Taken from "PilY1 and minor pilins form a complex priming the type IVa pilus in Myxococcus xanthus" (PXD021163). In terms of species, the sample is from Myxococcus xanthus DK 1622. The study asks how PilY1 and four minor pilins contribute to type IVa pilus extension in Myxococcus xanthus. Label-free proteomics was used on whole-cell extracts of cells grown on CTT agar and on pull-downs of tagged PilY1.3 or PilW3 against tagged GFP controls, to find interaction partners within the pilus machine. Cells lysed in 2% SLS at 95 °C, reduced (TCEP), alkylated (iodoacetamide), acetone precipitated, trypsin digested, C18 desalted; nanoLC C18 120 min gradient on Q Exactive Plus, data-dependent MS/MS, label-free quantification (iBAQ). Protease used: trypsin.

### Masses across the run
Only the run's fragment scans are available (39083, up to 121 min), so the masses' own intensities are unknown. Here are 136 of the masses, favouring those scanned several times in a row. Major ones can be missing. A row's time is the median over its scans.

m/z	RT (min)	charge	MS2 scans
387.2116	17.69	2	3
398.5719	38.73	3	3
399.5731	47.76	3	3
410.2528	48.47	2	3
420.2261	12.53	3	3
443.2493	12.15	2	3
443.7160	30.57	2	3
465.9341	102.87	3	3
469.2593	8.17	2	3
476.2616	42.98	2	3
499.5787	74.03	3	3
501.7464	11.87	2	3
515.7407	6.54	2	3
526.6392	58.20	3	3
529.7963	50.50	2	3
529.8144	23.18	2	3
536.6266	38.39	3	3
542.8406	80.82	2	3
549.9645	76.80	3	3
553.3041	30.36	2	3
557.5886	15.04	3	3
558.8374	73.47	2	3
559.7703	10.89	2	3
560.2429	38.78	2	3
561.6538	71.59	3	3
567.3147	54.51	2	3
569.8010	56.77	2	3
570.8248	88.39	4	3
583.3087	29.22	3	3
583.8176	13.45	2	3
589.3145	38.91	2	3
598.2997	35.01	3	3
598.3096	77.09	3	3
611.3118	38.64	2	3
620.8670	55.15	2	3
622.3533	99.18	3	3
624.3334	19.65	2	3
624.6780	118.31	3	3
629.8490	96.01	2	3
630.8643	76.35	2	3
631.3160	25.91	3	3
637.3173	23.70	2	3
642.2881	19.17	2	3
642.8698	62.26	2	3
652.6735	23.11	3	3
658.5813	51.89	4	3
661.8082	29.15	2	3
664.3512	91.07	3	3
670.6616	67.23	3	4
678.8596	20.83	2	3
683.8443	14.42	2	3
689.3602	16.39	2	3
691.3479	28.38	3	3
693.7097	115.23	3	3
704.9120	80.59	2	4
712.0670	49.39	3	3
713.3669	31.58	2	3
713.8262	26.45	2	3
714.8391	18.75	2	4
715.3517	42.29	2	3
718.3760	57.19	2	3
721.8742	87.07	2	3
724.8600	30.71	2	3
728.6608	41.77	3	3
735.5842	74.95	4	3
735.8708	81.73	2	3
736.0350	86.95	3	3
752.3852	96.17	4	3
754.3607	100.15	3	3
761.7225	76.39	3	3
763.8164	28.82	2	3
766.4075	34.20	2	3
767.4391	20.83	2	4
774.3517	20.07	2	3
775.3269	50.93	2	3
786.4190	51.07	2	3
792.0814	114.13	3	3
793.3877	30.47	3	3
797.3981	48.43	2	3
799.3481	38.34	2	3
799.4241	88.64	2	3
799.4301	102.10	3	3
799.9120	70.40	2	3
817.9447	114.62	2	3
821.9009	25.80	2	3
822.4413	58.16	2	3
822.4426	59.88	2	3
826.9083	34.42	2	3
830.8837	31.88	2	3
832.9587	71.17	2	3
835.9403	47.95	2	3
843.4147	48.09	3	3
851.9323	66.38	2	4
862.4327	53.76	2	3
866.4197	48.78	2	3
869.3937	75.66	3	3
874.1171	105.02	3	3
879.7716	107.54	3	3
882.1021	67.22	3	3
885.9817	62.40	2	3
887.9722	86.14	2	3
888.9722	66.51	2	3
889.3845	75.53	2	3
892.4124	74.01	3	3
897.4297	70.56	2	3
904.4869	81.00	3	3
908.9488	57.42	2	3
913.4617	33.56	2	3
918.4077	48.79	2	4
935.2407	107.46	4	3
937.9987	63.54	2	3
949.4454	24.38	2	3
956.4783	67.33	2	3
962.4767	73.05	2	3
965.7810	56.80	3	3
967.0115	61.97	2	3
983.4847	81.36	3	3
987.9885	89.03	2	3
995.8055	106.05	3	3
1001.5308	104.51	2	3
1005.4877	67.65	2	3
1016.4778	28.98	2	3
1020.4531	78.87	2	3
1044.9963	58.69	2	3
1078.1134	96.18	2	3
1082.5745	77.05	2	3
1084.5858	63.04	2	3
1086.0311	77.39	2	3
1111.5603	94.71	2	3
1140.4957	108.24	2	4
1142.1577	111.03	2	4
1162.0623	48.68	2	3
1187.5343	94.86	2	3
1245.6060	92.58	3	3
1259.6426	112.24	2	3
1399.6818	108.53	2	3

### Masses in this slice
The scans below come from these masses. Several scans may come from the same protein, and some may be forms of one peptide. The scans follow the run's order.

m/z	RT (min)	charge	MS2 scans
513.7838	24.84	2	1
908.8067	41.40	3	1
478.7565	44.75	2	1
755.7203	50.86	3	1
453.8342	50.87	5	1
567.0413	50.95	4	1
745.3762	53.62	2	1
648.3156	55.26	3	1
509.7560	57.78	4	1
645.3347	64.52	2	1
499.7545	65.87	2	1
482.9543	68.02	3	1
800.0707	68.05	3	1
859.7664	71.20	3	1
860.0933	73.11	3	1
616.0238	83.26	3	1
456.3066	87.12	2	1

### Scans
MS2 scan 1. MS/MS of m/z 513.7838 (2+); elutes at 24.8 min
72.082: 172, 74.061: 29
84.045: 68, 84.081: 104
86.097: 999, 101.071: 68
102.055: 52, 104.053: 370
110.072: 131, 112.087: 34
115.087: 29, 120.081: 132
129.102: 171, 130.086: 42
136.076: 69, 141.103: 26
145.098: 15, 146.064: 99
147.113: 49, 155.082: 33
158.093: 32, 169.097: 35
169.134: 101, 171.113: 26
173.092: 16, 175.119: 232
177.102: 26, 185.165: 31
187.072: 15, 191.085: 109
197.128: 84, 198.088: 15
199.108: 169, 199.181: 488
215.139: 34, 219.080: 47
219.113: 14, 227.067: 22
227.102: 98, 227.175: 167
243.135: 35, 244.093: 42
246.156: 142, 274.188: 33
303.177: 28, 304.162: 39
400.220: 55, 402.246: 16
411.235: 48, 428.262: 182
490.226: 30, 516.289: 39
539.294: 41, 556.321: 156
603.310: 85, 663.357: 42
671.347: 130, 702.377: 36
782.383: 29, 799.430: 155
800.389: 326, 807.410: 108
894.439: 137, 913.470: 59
Fragment annotation:
72.082,V immonium
84.045,E-H2O immonium
86.097,L/I immonium
101.071,Q immonium
102.055,E immonium
112.087,R-NH3 immonium
155.082,int. PG
158.093,y1-NH3+
175.119,y1+
199.181,a2+
215.139,int. LE-CO
227.175,b2+
243.135,int. LE
244.093,int. DQ
274.188,y2+
411.235,y4-NH3+
428.262,y4+
539.294,y5-NH3+
556.321,y5+
671.347,y6+
782.383,y7-H2O+
800.389,y7+
913.470,y8+
Rank 1: LLEDQPGVR
Reliability: 0.99
Protein: RNA polymerase sigma factor 70 region 4 type 2 domain-containing protein (MXAN_5245, Q1D1S6)
Another precursor seems to contribute: MSGSFNVQR, 2+, precursor 513.25. Ions: b2+ 219.080, y2+ 303.177, y3+ 402.246, y4+ 516.289, y5+ 663.357, y7+ 807.410, y8+ 894.439

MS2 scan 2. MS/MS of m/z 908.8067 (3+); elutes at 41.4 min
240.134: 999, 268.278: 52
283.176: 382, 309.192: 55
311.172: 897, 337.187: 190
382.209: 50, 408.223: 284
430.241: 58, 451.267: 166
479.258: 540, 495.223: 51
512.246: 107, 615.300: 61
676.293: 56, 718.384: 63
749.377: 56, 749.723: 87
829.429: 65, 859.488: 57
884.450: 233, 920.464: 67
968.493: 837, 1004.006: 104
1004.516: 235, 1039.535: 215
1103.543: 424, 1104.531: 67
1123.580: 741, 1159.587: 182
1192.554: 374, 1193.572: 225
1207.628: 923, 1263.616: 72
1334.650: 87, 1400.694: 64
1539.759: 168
Fragment annotation: none
Rank 1: unknown

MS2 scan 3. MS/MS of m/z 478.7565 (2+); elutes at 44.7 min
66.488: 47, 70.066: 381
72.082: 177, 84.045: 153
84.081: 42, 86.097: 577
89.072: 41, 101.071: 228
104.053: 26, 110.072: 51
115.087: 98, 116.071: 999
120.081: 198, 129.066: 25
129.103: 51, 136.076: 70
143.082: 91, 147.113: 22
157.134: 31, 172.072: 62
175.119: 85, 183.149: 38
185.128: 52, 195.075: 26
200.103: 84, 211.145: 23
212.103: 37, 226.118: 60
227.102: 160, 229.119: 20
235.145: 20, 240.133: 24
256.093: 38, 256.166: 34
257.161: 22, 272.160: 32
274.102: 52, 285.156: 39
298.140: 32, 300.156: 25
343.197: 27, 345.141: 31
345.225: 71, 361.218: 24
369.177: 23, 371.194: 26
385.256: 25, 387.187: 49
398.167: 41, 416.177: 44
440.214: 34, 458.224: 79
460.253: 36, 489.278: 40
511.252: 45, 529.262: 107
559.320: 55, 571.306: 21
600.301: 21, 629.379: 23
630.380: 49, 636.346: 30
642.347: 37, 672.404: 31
Fragment annotation:
70.066,P immonium
84.045,Q-NH3 immonium
86.097,L/I immonium
101.071,Q immonium
115.087,a2+
116.071,y1+
143.082,b2+
157.134,int. AI-CO
185.128,int. AI
200.103,int. AQ
226.118,y2-H2O+
227.102,y2-NH3+
229.119,int. ID
256.093,int. DSA-H2O
256.166,b3+
272.160,int. SAL
274.102,int. DSA
298.140,y3-NH3+
300.156,int. AID
343.197,a4+
371.194,b4+
387.187,int. AIDS
440.214,b5-H2O+
458.224,b5+
511.252,b6-H2O+
529.262,b6+
642.347,b7+
Rank 1: AAIDSALAQP
Reliability: 0.99
Protein: Glutathione peroxidase (MXAN_2389, Q1D9R4)

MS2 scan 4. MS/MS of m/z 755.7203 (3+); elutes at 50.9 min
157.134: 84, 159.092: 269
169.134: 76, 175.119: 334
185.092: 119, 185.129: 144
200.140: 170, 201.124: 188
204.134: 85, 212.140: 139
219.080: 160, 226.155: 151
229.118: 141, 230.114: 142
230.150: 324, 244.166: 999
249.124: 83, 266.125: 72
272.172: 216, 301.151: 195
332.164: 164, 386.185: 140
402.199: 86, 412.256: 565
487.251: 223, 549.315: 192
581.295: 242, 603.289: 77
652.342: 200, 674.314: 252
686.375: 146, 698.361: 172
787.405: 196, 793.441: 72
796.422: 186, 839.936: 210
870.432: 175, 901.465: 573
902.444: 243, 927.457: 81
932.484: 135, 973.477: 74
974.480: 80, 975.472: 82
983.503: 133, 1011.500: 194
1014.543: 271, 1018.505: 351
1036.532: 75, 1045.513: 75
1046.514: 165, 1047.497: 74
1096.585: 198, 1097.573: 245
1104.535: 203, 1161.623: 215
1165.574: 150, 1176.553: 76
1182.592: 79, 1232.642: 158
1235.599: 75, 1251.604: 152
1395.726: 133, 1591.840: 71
Fragment annotation:
185.092,int. SP
201.124,int. LS
212.140,b2-H2O+
226.155,y2-H2O+
230.114,b5++
230.150,b2+
244.166,y2+
266.125,int. QH
301.151,int. KGD
386.185,b8++
402.199,b4+
412.256,y4+
549.315,y5+
674.314,b7+
686.375,y6+
698.361,y12++
796.422,y14++
839.936,y15++
870.432,b9+
901.465,y8+
927.457,b17++
932.484,y17++
1011.500,b19++
1014.543,y9+
1018.505,y19++
1104.535,b11+
1161.623,y10+
1232.642,y11+
1251.604,b12+
1395.726,y12+
1591.840,y14+
Rank 1: TKGDGQSPVYAFLSQHHPAPK
Reliability: 0.99
Protein: Glutathione peroxidase (MXAN_2389, Q1D9R4)

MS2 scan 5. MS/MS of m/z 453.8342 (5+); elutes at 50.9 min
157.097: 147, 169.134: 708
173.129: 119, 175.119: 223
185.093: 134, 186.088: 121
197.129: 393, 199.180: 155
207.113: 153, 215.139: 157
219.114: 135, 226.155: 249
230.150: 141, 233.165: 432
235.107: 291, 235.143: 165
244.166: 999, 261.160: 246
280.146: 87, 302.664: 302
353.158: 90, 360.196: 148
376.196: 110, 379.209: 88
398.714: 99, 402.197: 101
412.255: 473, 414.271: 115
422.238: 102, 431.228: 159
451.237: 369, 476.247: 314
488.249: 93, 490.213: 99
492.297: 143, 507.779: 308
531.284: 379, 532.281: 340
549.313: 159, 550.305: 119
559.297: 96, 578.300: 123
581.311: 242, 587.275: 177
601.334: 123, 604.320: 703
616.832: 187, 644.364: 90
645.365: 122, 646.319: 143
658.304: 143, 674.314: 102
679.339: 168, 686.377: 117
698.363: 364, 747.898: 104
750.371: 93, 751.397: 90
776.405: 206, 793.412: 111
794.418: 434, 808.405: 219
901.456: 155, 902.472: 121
The same neutral mass as scan 4, at another charge and at about the same time. The peaks in common include that scan's b4+, b7+, y2+, y4+, y5+, y6+, y8+ and y12++.
Fragment annotation:
226.155,y2-H2O+
230.150,b2+
244.166,y2+
353.158,int. SQH
402.197,b4+
412.255,y4+
431.228,int. PVYA
451.237,y8++
476.247,int. FLSQ
490.213,int. SQHH
507.779,y9++
531.284,y14+++
549.313,y5+
578.300,int. PVYAF
581.311,y10++
587.275,b6+
616.832,y11++
646.319,a7+
674.314,b7+
679.339,y19+++
686.377,y6+
698.363,y12++
747.898,y13++
901.456,y8+
Rank 1: TKGDGQSPVYAFLSQHHPAPK
Reliability: 0.99
Protein: Glutathione peroxidase (MXAN_2389, Q1D9R4)

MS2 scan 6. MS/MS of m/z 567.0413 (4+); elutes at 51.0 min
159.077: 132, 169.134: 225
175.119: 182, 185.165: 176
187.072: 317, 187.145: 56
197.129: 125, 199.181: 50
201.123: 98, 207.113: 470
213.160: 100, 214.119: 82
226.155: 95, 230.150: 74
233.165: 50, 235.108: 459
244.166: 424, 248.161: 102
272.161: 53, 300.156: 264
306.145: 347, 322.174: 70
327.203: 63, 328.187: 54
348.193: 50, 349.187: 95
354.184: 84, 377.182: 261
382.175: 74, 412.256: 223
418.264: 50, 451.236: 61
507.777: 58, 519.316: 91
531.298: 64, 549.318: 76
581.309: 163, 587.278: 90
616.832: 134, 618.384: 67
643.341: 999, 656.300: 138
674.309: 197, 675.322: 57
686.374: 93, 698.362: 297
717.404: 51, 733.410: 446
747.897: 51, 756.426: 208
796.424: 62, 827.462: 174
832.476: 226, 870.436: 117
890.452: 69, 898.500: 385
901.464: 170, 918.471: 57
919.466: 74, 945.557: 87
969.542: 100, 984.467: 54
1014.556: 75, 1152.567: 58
The same neutral mass as scan 5, at another charge and at about the same time. The peaks in common include that scan's y6+, y8+, y8++, y9++, y10++, y11++, y12++ and y13++.
Fragment annotation:
226.155,y2-H2O+
230.150,b2+
244.166,y2+
348.193,int. FLS
377.182,b8-H2O++
382.175,int. YAF
412.256,y4+
451.236,y8++
507.777,y9++
549.318,y5+
581.309,y10++
587.278,b6+
616.832,y11++
656.300,b7-H2O+
674.309,b7+
686.374,y6+
698.362,y12++
747.897,y13++
796.424,y14++
870.436,b9+
901.464,y8+
1014.556,y9+
Rank 1: TKGDGQSPVYAFLSQHHPAPK
Reliability: 0.99
Protein: Glutathione peroxidase (MXAN_2389, Q1D9R4)
Another precursor seems to contribute: GELVDVTGITK, 2+, precursor 566.32. Ions: b2+ 187.072, y2+ 248.161, b3+ 300.156, y4+ 418.264, y5+ 519.316, y6+ 618.384, y7+ 733.410, y8+ 832.476, y9+ 945.557

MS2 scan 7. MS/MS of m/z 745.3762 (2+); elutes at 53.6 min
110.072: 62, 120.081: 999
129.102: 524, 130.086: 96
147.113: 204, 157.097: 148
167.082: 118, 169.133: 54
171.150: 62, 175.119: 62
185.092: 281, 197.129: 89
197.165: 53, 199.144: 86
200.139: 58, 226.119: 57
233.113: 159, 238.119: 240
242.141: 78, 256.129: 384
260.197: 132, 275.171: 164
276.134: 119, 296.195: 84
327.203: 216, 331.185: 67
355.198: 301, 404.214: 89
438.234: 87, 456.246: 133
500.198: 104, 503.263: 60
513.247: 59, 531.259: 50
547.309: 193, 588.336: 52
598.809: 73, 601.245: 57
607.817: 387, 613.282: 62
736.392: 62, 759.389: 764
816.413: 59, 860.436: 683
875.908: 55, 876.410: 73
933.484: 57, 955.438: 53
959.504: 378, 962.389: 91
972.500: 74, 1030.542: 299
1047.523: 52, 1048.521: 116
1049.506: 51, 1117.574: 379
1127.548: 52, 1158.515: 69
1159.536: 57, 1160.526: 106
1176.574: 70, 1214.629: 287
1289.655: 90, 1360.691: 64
Fragment annotation:
120.081,F immonium
129.102,y1-H2O+
130.086,y1-NH3+
147.113,y1+
157.097,int. PS-CO
167.082,int. PS-H2O
185.092,int. PS
238.119,int. PSA-H2O
256.129,int. PSA
260.197,y2+
276.134,b3+
355.198,int. PSAV
456.246,int. PSAVT
500.198,int. PDSAE
503.263,a6+
513.247,b6-H2O+
531.259,b6+
547.309,y5+
598.809,y12-H2O++
607.817,y12++
613.282,int. PDSAEL
759.389,y7+
860.436,y8+
959.504,y9+
1030.542,y10+
1117.574,y11+
1214.629,y12+
Rank 1: AGFPSAVTPDSAELK
Reliability: 0.90
Protein: Glutathione peroxidase (MXAN_2389, Q1D9R4)

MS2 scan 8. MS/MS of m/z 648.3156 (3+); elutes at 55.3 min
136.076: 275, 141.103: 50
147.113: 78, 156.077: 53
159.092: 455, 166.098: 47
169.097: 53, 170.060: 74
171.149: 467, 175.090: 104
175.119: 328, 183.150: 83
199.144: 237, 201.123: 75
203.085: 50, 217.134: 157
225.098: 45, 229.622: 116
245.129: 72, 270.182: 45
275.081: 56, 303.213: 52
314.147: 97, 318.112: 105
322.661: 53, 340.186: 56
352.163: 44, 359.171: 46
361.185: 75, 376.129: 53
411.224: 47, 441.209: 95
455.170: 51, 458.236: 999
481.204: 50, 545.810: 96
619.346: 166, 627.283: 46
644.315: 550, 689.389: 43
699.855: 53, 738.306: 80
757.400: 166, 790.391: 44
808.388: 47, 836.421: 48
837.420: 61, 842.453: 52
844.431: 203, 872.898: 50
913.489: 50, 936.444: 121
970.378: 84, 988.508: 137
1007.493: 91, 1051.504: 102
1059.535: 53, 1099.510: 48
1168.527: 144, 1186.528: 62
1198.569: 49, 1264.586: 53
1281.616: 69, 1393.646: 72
Fragment annotation:
136.076,Y immonium
141.103,int. PA-CO
159.092,W immonium
169.097,int. PA
171.149,a2+
175.119,y1+
199.144,b2+
201.123,int. SI
229.622,y4++
314.147,y5-NH3++
322.661,y5++
361.185,y3+
441.209,y4-NH3+
458.236,y4+
627.283,y5-NH3+
644.315,y5+
757.400,y6+
844.431,y7+
1007.493,y8+
1168.527,b10-NH3+
1264.586,y10+
1281.616,b11-NH3+
1393.646,y11+
Rank 1: VVVNHEEQYSIWPADR picked at isotope +1
Reliability: 0.90
Protein: MbtH-like domain protein (MXAN_3118, Q1D7Q2)

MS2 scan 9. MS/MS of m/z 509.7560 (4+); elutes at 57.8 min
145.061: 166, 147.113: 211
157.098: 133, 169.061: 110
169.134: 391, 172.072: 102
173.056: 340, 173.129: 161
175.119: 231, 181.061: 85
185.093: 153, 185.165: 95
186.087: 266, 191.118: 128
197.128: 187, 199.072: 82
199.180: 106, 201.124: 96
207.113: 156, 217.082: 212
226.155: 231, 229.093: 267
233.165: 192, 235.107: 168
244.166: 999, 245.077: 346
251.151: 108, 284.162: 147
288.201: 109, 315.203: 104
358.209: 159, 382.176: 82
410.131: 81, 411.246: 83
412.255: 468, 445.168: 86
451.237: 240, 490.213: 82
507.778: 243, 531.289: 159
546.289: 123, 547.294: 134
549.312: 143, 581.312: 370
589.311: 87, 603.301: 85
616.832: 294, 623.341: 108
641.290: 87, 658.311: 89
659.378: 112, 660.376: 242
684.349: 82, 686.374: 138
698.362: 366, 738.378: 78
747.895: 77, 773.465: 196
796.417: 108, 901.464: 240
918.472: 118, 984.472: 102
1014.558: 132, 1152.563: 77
Relative to scan 5, this peptide measures about 229.14 Da lighter. Shared peaks include that scan's y8+, y8++, y9++, y10++, y11++, y12++, y13++ and y14+++. Shifted by that mass: scan 5's b4+ to 173.056 (b2+ here), b7+ to 445.168 (b5+ here).
Fragment annotation:
145.061,a2+
147.113,y1+
157.098,int. SP-CO
169.134,int. PV-CO
173.056,b2+
173.129,int. LS-CO
185.093,int. SP
186.087,int. GQ
197.128,int. PV
201.124,int. LS
207.113,int. YA-CO
226.155,y2-H2O+
235.107,int. YA
244.166,y2+
284.162,int. SPV
315.203,y3+
382.176,int. YAF
412.255,y4+
445.168,b5+
451.237,y8++
490.213,int. SQHH
507.778,y9++
531.289,y14+++
549.312,y5+
581.312,y10++
616.832,y11++
641.290,b7+
686.374,y6+
698.362,y12++
747.895,y13++
796.417,y14++
901.464,y8+
Rank 1: GDGQSPVYAFLSQHHPAPK
Reliability: 0.99
Protein: Glutathione peroxidase (MXAN_2389, Q1D9R4)

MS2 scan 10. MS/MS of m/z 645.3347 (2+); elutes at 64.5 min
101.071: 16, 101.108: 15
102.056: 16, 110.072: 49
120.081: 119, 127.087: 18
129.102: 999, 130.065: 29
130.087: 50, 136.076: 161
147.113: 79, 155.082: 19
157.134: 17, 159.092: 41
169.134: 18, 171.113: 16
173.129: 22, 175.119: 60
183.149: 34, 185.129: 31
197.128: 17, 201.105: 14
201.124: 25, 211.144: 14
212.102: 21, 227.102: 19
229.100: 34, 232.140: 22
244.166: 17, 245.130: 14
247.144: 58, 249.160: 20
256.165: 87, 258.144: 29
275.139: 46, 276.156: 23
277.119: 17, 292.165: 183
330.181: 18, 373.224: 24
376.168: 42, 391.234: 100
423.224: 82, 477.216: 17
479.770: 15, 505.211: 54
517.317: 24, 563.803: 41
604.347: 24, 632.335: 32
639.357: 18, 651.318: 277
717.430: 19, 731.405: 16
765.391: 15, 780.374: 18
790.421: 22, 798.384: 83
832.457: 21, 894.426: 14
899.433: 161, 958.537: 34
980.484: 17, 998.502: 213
Fragment annotation:
101.108,K immonium
102.056,E immonium
120.081,F immonium
129.102,y1-H2O+
130.087,y1-NH3+
136.076,Y immonium
147.113,y1+
173.129,int. VT-CO
201.105,int. PM-CO
201.124,int. VT
229.100,int. PM
245.130,int. FP
258.144,y2-H2O+
275.139,b2-NH3+
276.156,y2+
277.119,int. FE
292.165,b2+
373.224,b3-H2O+
376.168,int. FPM
391.234,b3+
423.224,y3+
477.216,int. TFPM
505.211,int. PMFE
563.803,y9++
651.318,y5+
780.374,y6-H2O+
798.384,y6+
899.433,y7+
980.484,y8-H2O+
998.502,y8+
Rank 1: YKVTFPMFEK
Reliability: 0.99
Protein: Glutathione peroxidase (MXAN_2389, Q1D9R4)

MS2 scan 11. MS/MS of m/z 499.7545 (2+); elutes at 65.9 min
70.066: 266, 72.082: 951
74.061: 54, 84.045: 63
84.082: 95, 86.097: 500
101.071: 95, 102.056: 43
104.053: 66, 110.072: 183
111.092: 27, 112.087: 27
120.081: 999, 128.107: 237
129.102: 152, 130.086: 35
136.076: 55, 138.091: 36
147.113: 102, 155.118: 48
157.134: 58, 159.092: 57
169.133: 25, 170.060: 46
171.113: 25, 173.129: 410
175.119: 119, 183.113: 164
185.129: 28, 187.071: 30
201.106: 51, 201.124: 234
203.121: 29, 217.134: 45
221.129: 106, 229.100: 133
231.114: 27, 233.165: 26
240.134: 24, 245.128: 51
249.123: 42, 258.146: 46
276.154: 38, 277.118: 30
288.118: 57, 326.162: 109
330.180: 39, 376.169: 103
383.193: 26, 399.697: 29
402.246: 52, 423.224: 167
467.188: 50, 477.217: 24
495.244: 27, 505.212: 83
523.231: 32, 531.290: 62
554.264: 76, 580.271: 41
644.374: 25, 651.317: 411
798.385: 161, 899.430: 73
Relative to scan 10, the neutral mass is about 291.16 Da lighter. Shared peaks include that scan's y1+, y2+, y3+, y5+, y6+ and y7+.
Fragment annotation:
70.066,P immonium
72.082,V immonium
74.061,T immonium
84.045,E-H2O immonium
84.082,K-NH3 immonium
102.056,E immonium
104.053,M immonium
120.081,F immonium
129.102,y1-H2O+
130.086,y1-NH3+
147.113,y1+
173.129,a2+
183.113,b2-H2O+
201.106,int. PM-CO
201.124,b2+
217.134,int. FP-CO
221.129,int. TF-CO
229.100,int. PM
231.114,int. TF-H2O
245.128,int. FP
249.123,int. TF
258.146,y2-H2O+
276.154,y2+
277.118,int. FE
326.162,y5++
330.180,b3-H2O+
376.169,int. FPM
399.697,y6++
423.224,y3+
477.217,int. TFPM
505.212,int. PMFE
554.264,y4+
651.317,y5+
798.385,y6+
899.430,y7+
Rank 1: VTFPMFEK
Reliability: 0.99
Protein: Glutathione peroxidase (MXAN_2389, Q1D9R4)
Another precursor seems to contribute: HEEAIQFLEGAVR, 3+, precursor 500.26. Ions: y1+ 175.119, y4+ 402.246, b4+ 467.188, y5+ 531.290, b5+ 580.271, y6+ 644.374

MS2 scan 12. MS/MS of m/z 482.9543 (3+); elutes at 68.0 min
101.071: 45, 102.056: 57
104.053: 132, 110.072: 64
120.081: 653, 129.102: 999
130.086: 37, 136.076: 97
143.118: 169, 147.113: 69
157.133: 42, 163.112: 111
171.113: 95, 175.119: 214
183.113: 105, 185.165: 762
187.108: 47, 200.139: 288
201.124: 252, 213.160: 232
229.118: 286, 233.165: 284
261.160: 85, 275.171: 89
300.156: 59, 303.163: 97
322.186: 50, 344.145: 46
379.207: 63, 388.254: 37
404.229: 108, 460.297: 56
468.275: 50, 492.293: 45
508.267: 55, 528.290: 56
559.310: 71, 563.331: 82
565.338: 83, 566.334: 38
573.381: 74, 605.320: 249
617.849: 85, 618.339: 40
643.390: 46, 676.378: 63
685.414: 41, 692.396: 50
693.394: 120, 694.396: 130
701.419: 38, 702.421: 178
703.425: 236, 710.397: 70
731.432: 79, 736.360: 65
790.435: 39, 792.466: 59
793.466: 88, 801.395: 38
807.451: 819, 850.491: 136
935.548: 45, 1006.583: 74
Fragment annotation:
102.056,E immonium
120.081,F immonium
175.119,y1+
185.165,a2+
213.160,b2+
300.156,int. VEA
322.186,y2+
379.207,y3+
404.229,y7++
468.275,y8++
492.293,y4+
559.310,y10-H2O++
563.331,y5+
617.849,y11++
710.397,y6+
807.451,y7+
935.548,y8+
1006.583,y9+
Rank 1: VIVEAKPFALGFR
Reliability: 0.50
Close rivals: VLVEAKPFALGFR (confidence 0.50)
The I/L forms fit the peaks equally well.
Protein: Oxidoreductase, FAD-dependent (MXAN_2811, Q1D8J5)

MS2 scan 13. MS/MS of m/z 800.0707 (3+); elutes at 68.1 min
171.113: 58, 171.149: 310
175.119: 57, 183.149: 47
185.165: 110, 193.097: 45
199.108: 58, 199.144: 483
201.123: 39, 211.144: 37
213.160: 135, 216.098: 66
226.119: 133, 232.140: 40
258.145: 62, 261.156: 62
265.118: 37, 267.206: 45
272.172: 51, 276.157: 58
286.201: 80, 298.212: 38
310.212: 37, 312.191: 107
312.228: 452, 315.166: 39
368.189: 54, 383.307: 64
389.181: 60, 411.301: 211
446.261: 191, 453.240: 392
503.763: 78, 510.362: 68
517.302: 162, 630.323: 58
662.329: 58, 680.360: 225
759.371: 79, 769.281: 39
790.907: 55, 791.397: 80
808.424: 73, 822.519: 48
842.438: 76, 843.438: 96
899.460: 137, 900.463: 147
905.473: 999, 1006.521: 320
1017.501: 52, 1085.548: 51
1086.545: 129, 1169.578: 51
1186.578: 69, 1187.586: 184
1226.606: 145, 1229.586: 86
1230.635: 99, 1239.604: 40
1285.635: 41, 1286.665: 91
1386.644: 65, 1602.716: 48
Fragment annotation:
171.113,int. GL
171.149,a2+
185.165,int. VL-CO
199.144,b2+
213.160,int. VL
216.098,int. NT
226.119,int. PQ
258.145,y2-H2O+
265.118,int. YT
276.157,y2+
312.228,b3+
315.166,int. VNT
389.181,int. PQY
411.301,b4+
446.261,y4+
453.240,y8++
503.763,y9++
510.362,b5+
517.302,y5+
630.323,int. PQYAGL
680.360,y6+
791.397,y7-NH3+
808.424,y7+
905.473,y8+
1006.521,y9+
1169.578,y10+
1226.606,y11+
1386.644,y12+
1602.716,y14+
Rank 1: VVLVVNTASEC[+57.0215]GYTPQYAGLEK
Reliability: 0.99
Protein: Glutathione peroxidase (MXAN_2389, Q1D9R4)
Another precursor seems to contribute: TPIVTWGPGEEALAR, 2+, precursor 798.93. Ions: y1+ 175.119, b2+ 199.108, b3+ 312.191, y8+ 842.438, y9+ 899.460, y11+ 1186.578

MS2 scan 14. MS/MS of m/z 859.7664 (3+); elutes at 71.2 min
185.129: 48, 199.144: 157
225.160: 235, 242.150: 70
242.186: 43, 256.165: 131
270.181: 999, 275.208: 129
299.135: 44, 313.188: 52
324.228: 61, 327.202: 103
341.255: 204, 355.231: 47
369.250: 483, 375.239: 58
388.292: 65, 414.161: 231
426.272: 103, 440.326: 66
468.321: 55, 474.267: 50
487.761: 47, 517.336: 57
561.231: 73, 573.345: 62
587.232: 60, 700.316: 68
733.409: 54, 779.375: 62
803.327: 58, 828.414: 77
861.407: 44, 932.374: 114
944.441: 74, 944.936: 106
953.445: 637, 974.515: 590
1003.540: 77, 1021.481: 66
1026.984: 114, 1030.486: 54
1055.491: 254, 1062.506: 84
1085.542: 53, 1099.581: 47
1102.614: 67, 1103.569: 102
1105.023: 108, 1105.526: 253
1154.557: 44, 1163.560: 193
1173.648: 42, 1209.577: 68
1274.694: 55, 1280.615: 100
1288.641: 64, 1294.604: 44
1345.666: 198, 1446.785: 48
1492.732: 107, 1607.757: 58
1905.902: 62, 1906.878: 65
Fragment annotation:
199.144,int. VV
242.186,a3+
256.165,int. VVG
270.181,b3+
275.208,y2+
299.135,int. PSN
341.255,a4+
355.231,int. VVVG
369.250,b4+
388.292,y3+
414.161,int. PSND
440.326,a5+
468.321,b5+
487.761,y9++
517.336,y4+
561.231,int. PSNDF
587.232,int. PGSSEE
733.409,y6+
861.407,y16++
944.441,y18-H2O++
944.936,y18-NH3++
953.445,y18++
974.515,y9+
1026.984,y19++
1055.491,y20++
1103.569,y10+
1105.023,y21++
1105.526,y21++ iso1
1154.557,y22++
1288.641,y12+
1345.666,y13+
1492.732,y14+
1607.757,y15+
1905.902,y18+
Rank 1: GLVVVGFPSNDFGGQEPGSSEEIKK
Reliability: 0.99
Protein: Glutathione peroxidase (MXAN_2389, Q1D9R4)

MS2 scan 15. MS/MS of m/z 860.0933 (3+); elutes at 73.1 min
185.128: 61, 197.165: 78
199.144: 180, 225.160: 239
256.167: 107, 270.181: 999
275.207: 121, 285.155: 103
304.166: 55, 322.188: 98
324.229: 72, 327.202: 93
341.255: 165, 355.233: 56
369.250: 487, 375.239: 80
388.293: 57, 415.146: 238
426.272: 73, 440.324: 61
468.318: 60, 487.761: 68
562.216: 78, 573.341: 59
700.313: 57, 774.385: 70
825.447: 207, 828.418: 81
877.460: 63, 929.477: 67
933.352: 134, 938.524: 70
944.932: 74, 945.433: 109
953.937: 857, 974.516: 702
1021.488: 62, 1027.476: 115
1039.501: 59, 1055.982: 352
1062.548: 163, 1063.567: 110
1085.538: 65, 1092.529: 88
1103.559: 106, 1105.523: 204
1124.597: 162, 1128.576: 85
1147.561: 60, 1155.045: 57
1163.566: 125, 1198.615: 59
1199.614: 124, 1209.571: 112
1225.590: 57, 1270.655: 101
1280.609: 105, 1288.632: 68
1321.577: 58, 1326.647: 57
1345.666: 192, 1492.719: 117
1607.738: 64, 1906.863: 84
Compared with scan 14, this peptide measures about 0.98 Da heavier. Recurring here: that scan's y3+, y9+, y9++, y10+, y12+, y13+, y14+ and y15+. Moved by the same mass, divided by the ion's charge: scan 14's y18+ to 1906.863, y18++ to 953.937, y19++ to 1027.476, y20++ to 1055.982, y21++ to 1105.523.
Fragment annotation:
199.144,int. VV
256.167,int. VVG
270.181,b3+
275.207,y2+
304.166,int. VGF
341.255,a4+
355.233,int. VVVG
369.250,b4+
388.293,y3+
415.146,int. PSN[+0.9840]D
440.324,a5+
468.318,b5+
487.761,y9++
562.216,int. PSN[+0.9840]DF
877.460,y8+
944.932,y18-H2O++
945.433,y18-NH3++
953.937,y18++
974.516,y9+
1027.476,y19++
1055.982,y20++
1085.538,y10-H2O+
1103.559,y10+
1105.523,y21++
1155.045,y22++
1288.632,y12+
1345.666,y13+
1492.719,y14+
1607.738,y15+
1906.863,y18+
Rank 1: GLVVVGFPSN[+0.9840]DFGGQEPGSSEEIKK
Reliability: 0.90
Protein: Glutathione peroxidase (MXAN_2389, Q1D9R4)

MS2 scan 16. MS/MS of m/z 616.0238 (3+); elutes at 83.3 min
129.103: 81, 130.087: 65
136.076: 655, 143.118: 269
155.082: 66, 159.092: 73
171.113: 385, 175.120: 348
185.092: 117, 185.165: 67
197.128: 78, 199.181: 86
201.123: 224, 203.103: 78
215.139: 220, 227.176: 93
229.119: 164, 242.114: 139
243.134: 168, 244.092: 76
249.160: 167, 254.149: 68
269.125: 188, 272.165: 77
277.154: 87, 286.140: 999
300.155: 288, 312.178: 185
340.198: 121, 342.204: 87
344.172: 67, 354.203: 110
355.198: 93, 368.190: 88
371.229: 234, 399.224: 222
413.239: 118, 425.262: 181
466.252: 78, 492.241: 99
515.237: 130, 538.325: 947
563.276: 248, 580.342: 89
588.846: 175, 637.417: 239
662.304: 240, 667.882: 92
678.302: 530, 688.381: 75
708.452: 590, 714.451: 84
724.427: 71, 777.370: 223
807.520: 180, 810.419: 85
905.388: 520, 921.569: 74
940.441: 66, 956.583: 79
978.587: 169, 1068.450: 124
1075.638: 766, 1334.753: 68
Fragment annotation:
143.118,a2+
155.082,int. PG
171.113,b2+
175.120,y1+
185.092,int. TT-H2O
199.181,int. LL-CO
201.123,int. DL-CO
203.103,int. TT
227.176,int. LL
229.119,int. DL
269.125,int. PGN
286.140,b3+
300.155,int. ADL
312.178,y2+
342.204,int. DLL
368.190,int. PGNV
371.229,a4+
399.224,b4+
413.239,int. ADLL
425.262,y3+
538.325,y10++
588.846,y11++
637.417,y5+
667.882,y13++
708.452,y6+
724.427,y14++
807.520,y7+
921.569,y8+
978.587,y9+
1075.638,y10+
1334.753,y13+
Rank 1: VADLLGTTPGNVAVLLHR
Reliability: 0.99
Protein: RNA polymerase sigma factor 70 region 4 type 2 domain-containing protein (MXAN_5245, Q1D1S6)

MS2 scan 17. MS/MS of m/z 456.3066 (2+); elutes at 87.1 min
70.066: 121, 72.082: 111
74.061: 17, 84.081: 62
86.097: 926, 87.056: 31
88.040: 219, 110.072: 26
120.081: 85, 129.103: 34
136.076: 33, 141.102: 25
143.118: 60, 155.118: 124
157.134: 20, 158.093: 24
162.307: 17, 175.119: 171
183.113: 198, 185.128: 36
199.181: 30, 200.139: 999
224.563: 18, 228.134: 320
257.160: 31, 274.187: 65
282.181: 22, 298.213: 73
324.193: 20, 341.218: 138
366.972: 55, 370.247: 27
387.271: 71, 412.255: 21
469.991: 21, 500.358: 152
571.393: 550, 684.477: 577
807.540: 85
Fragment annotation:
72.082,V immonium
86.097,L/I immonium
87.056,a1+
157.134,int. LA-CO
158.093,y1-NH3+
175.119,y1+
185.128,int. LA
200.139,a2+
228.134,b2+
257.160,y2-NH3+
274.187,y2+
298.213,int. LLA
324.193,b3-NH3+
341.218,b3+
370.247,y3-NH3+
387.271,y3+
412.255,b4+
500.358,y4+
571.393,y5+
684.477,y6+
Rank 1: NLLAILVR
Reliability: 0.99
Protein: RNA polymerase sigma factor 70 region 4 type 2 domain-containing protein (MXAN_5245, Q1D1S6)

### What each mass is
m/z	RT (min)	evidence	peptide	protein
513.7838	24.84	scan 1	LLEDQPGVR	RNA polymerase sigma factor 70 region 4 type 2 domain-containing protein (Q1D1S6)
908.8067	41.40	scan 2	unknown	-
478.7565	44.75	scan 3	AAIDSALAQP	Glutathione peroxidase (Q1D9R4)
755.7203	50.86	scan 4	TKGDGQSPVYAFLSQHHPAPK	Glutathione peroxidase (Q1D9R4)
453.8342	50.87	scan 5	TKGDGQSPVYAFLSQHHPAPK	Glutathione peroxidase (Q1D9R4)
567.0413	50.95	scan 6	TKGDGQSPVYAFLSQHHPAPK	Glutathione peroxidase (Q1D9R4)
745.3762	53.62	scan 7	AGFPSAVTPDSAELK	Glutathione peroxidase (Q1D9R4)
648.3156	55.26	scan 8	VVVNHEEQYSIWPADR picked at isotope +1	MbtH-like domain protein (Q1D7Q2)
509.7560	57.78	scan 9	GDGQSPVYAFLSQHHPAPK	Glutathione peroxidase (Q1D9R4)
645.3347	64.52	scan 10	YKVTFPMFEK	Glutathione peroxidase (Q1D9R4)
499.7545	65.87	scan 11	VTFPMFEK	Glutathione peroxidase (Q1D9R4)
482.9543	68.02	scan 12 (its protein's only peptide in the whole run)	VIVEAKPFALGFR (I or L uncertain)	Oxidoreductase, FAD-dependent (Q1D8J5) (rests on one peptide)
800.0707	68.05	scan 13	VVLVVNTASEC[+57.0215]GYTPQYAGLEK	Glutathione peroxidase (Q1D9R4)
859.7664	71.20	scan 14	GLVVVGFPSNDFGGQEPGSSEEIKK	Glutathione peroxidase (Q1D9R4)
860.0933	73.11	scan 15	GLVVVGFPSN[+0.9840]DFGGQEPGSSEEIKK	Glutathione peroxidase (Q1D9R4)
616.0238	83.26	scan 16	VADLLGTTPGNVAVLLHR	RNA polymerase sigma factor 70 region 4 type 2 domain-containing protein (Q1D1S6)
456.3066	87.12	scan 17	NLLAILVR	RNA polymerase sigma factor 70 region 4 type 2 domain-containing protein (Q1D1S6)

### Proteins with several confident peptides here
- Scans 1, 16 and 17: 3 peptides of RNA polymerase sigma factor 70 region 4 type 2 domain-containing protein (MXAN_5245, Q1D1S6). These scans cover residues 107-114 and 179-205 of its 216 residues.
- Scans 3, 4, 5, 6, 7, 9, 10, 11, 13, 14 and 15: 8 peptides of Glutathione peroxidase (MXAN_2389, Q1D9R4). These scans cover residues 64-85, 94-118, 124-133, 136-156 and 172-196 of its 196 residues.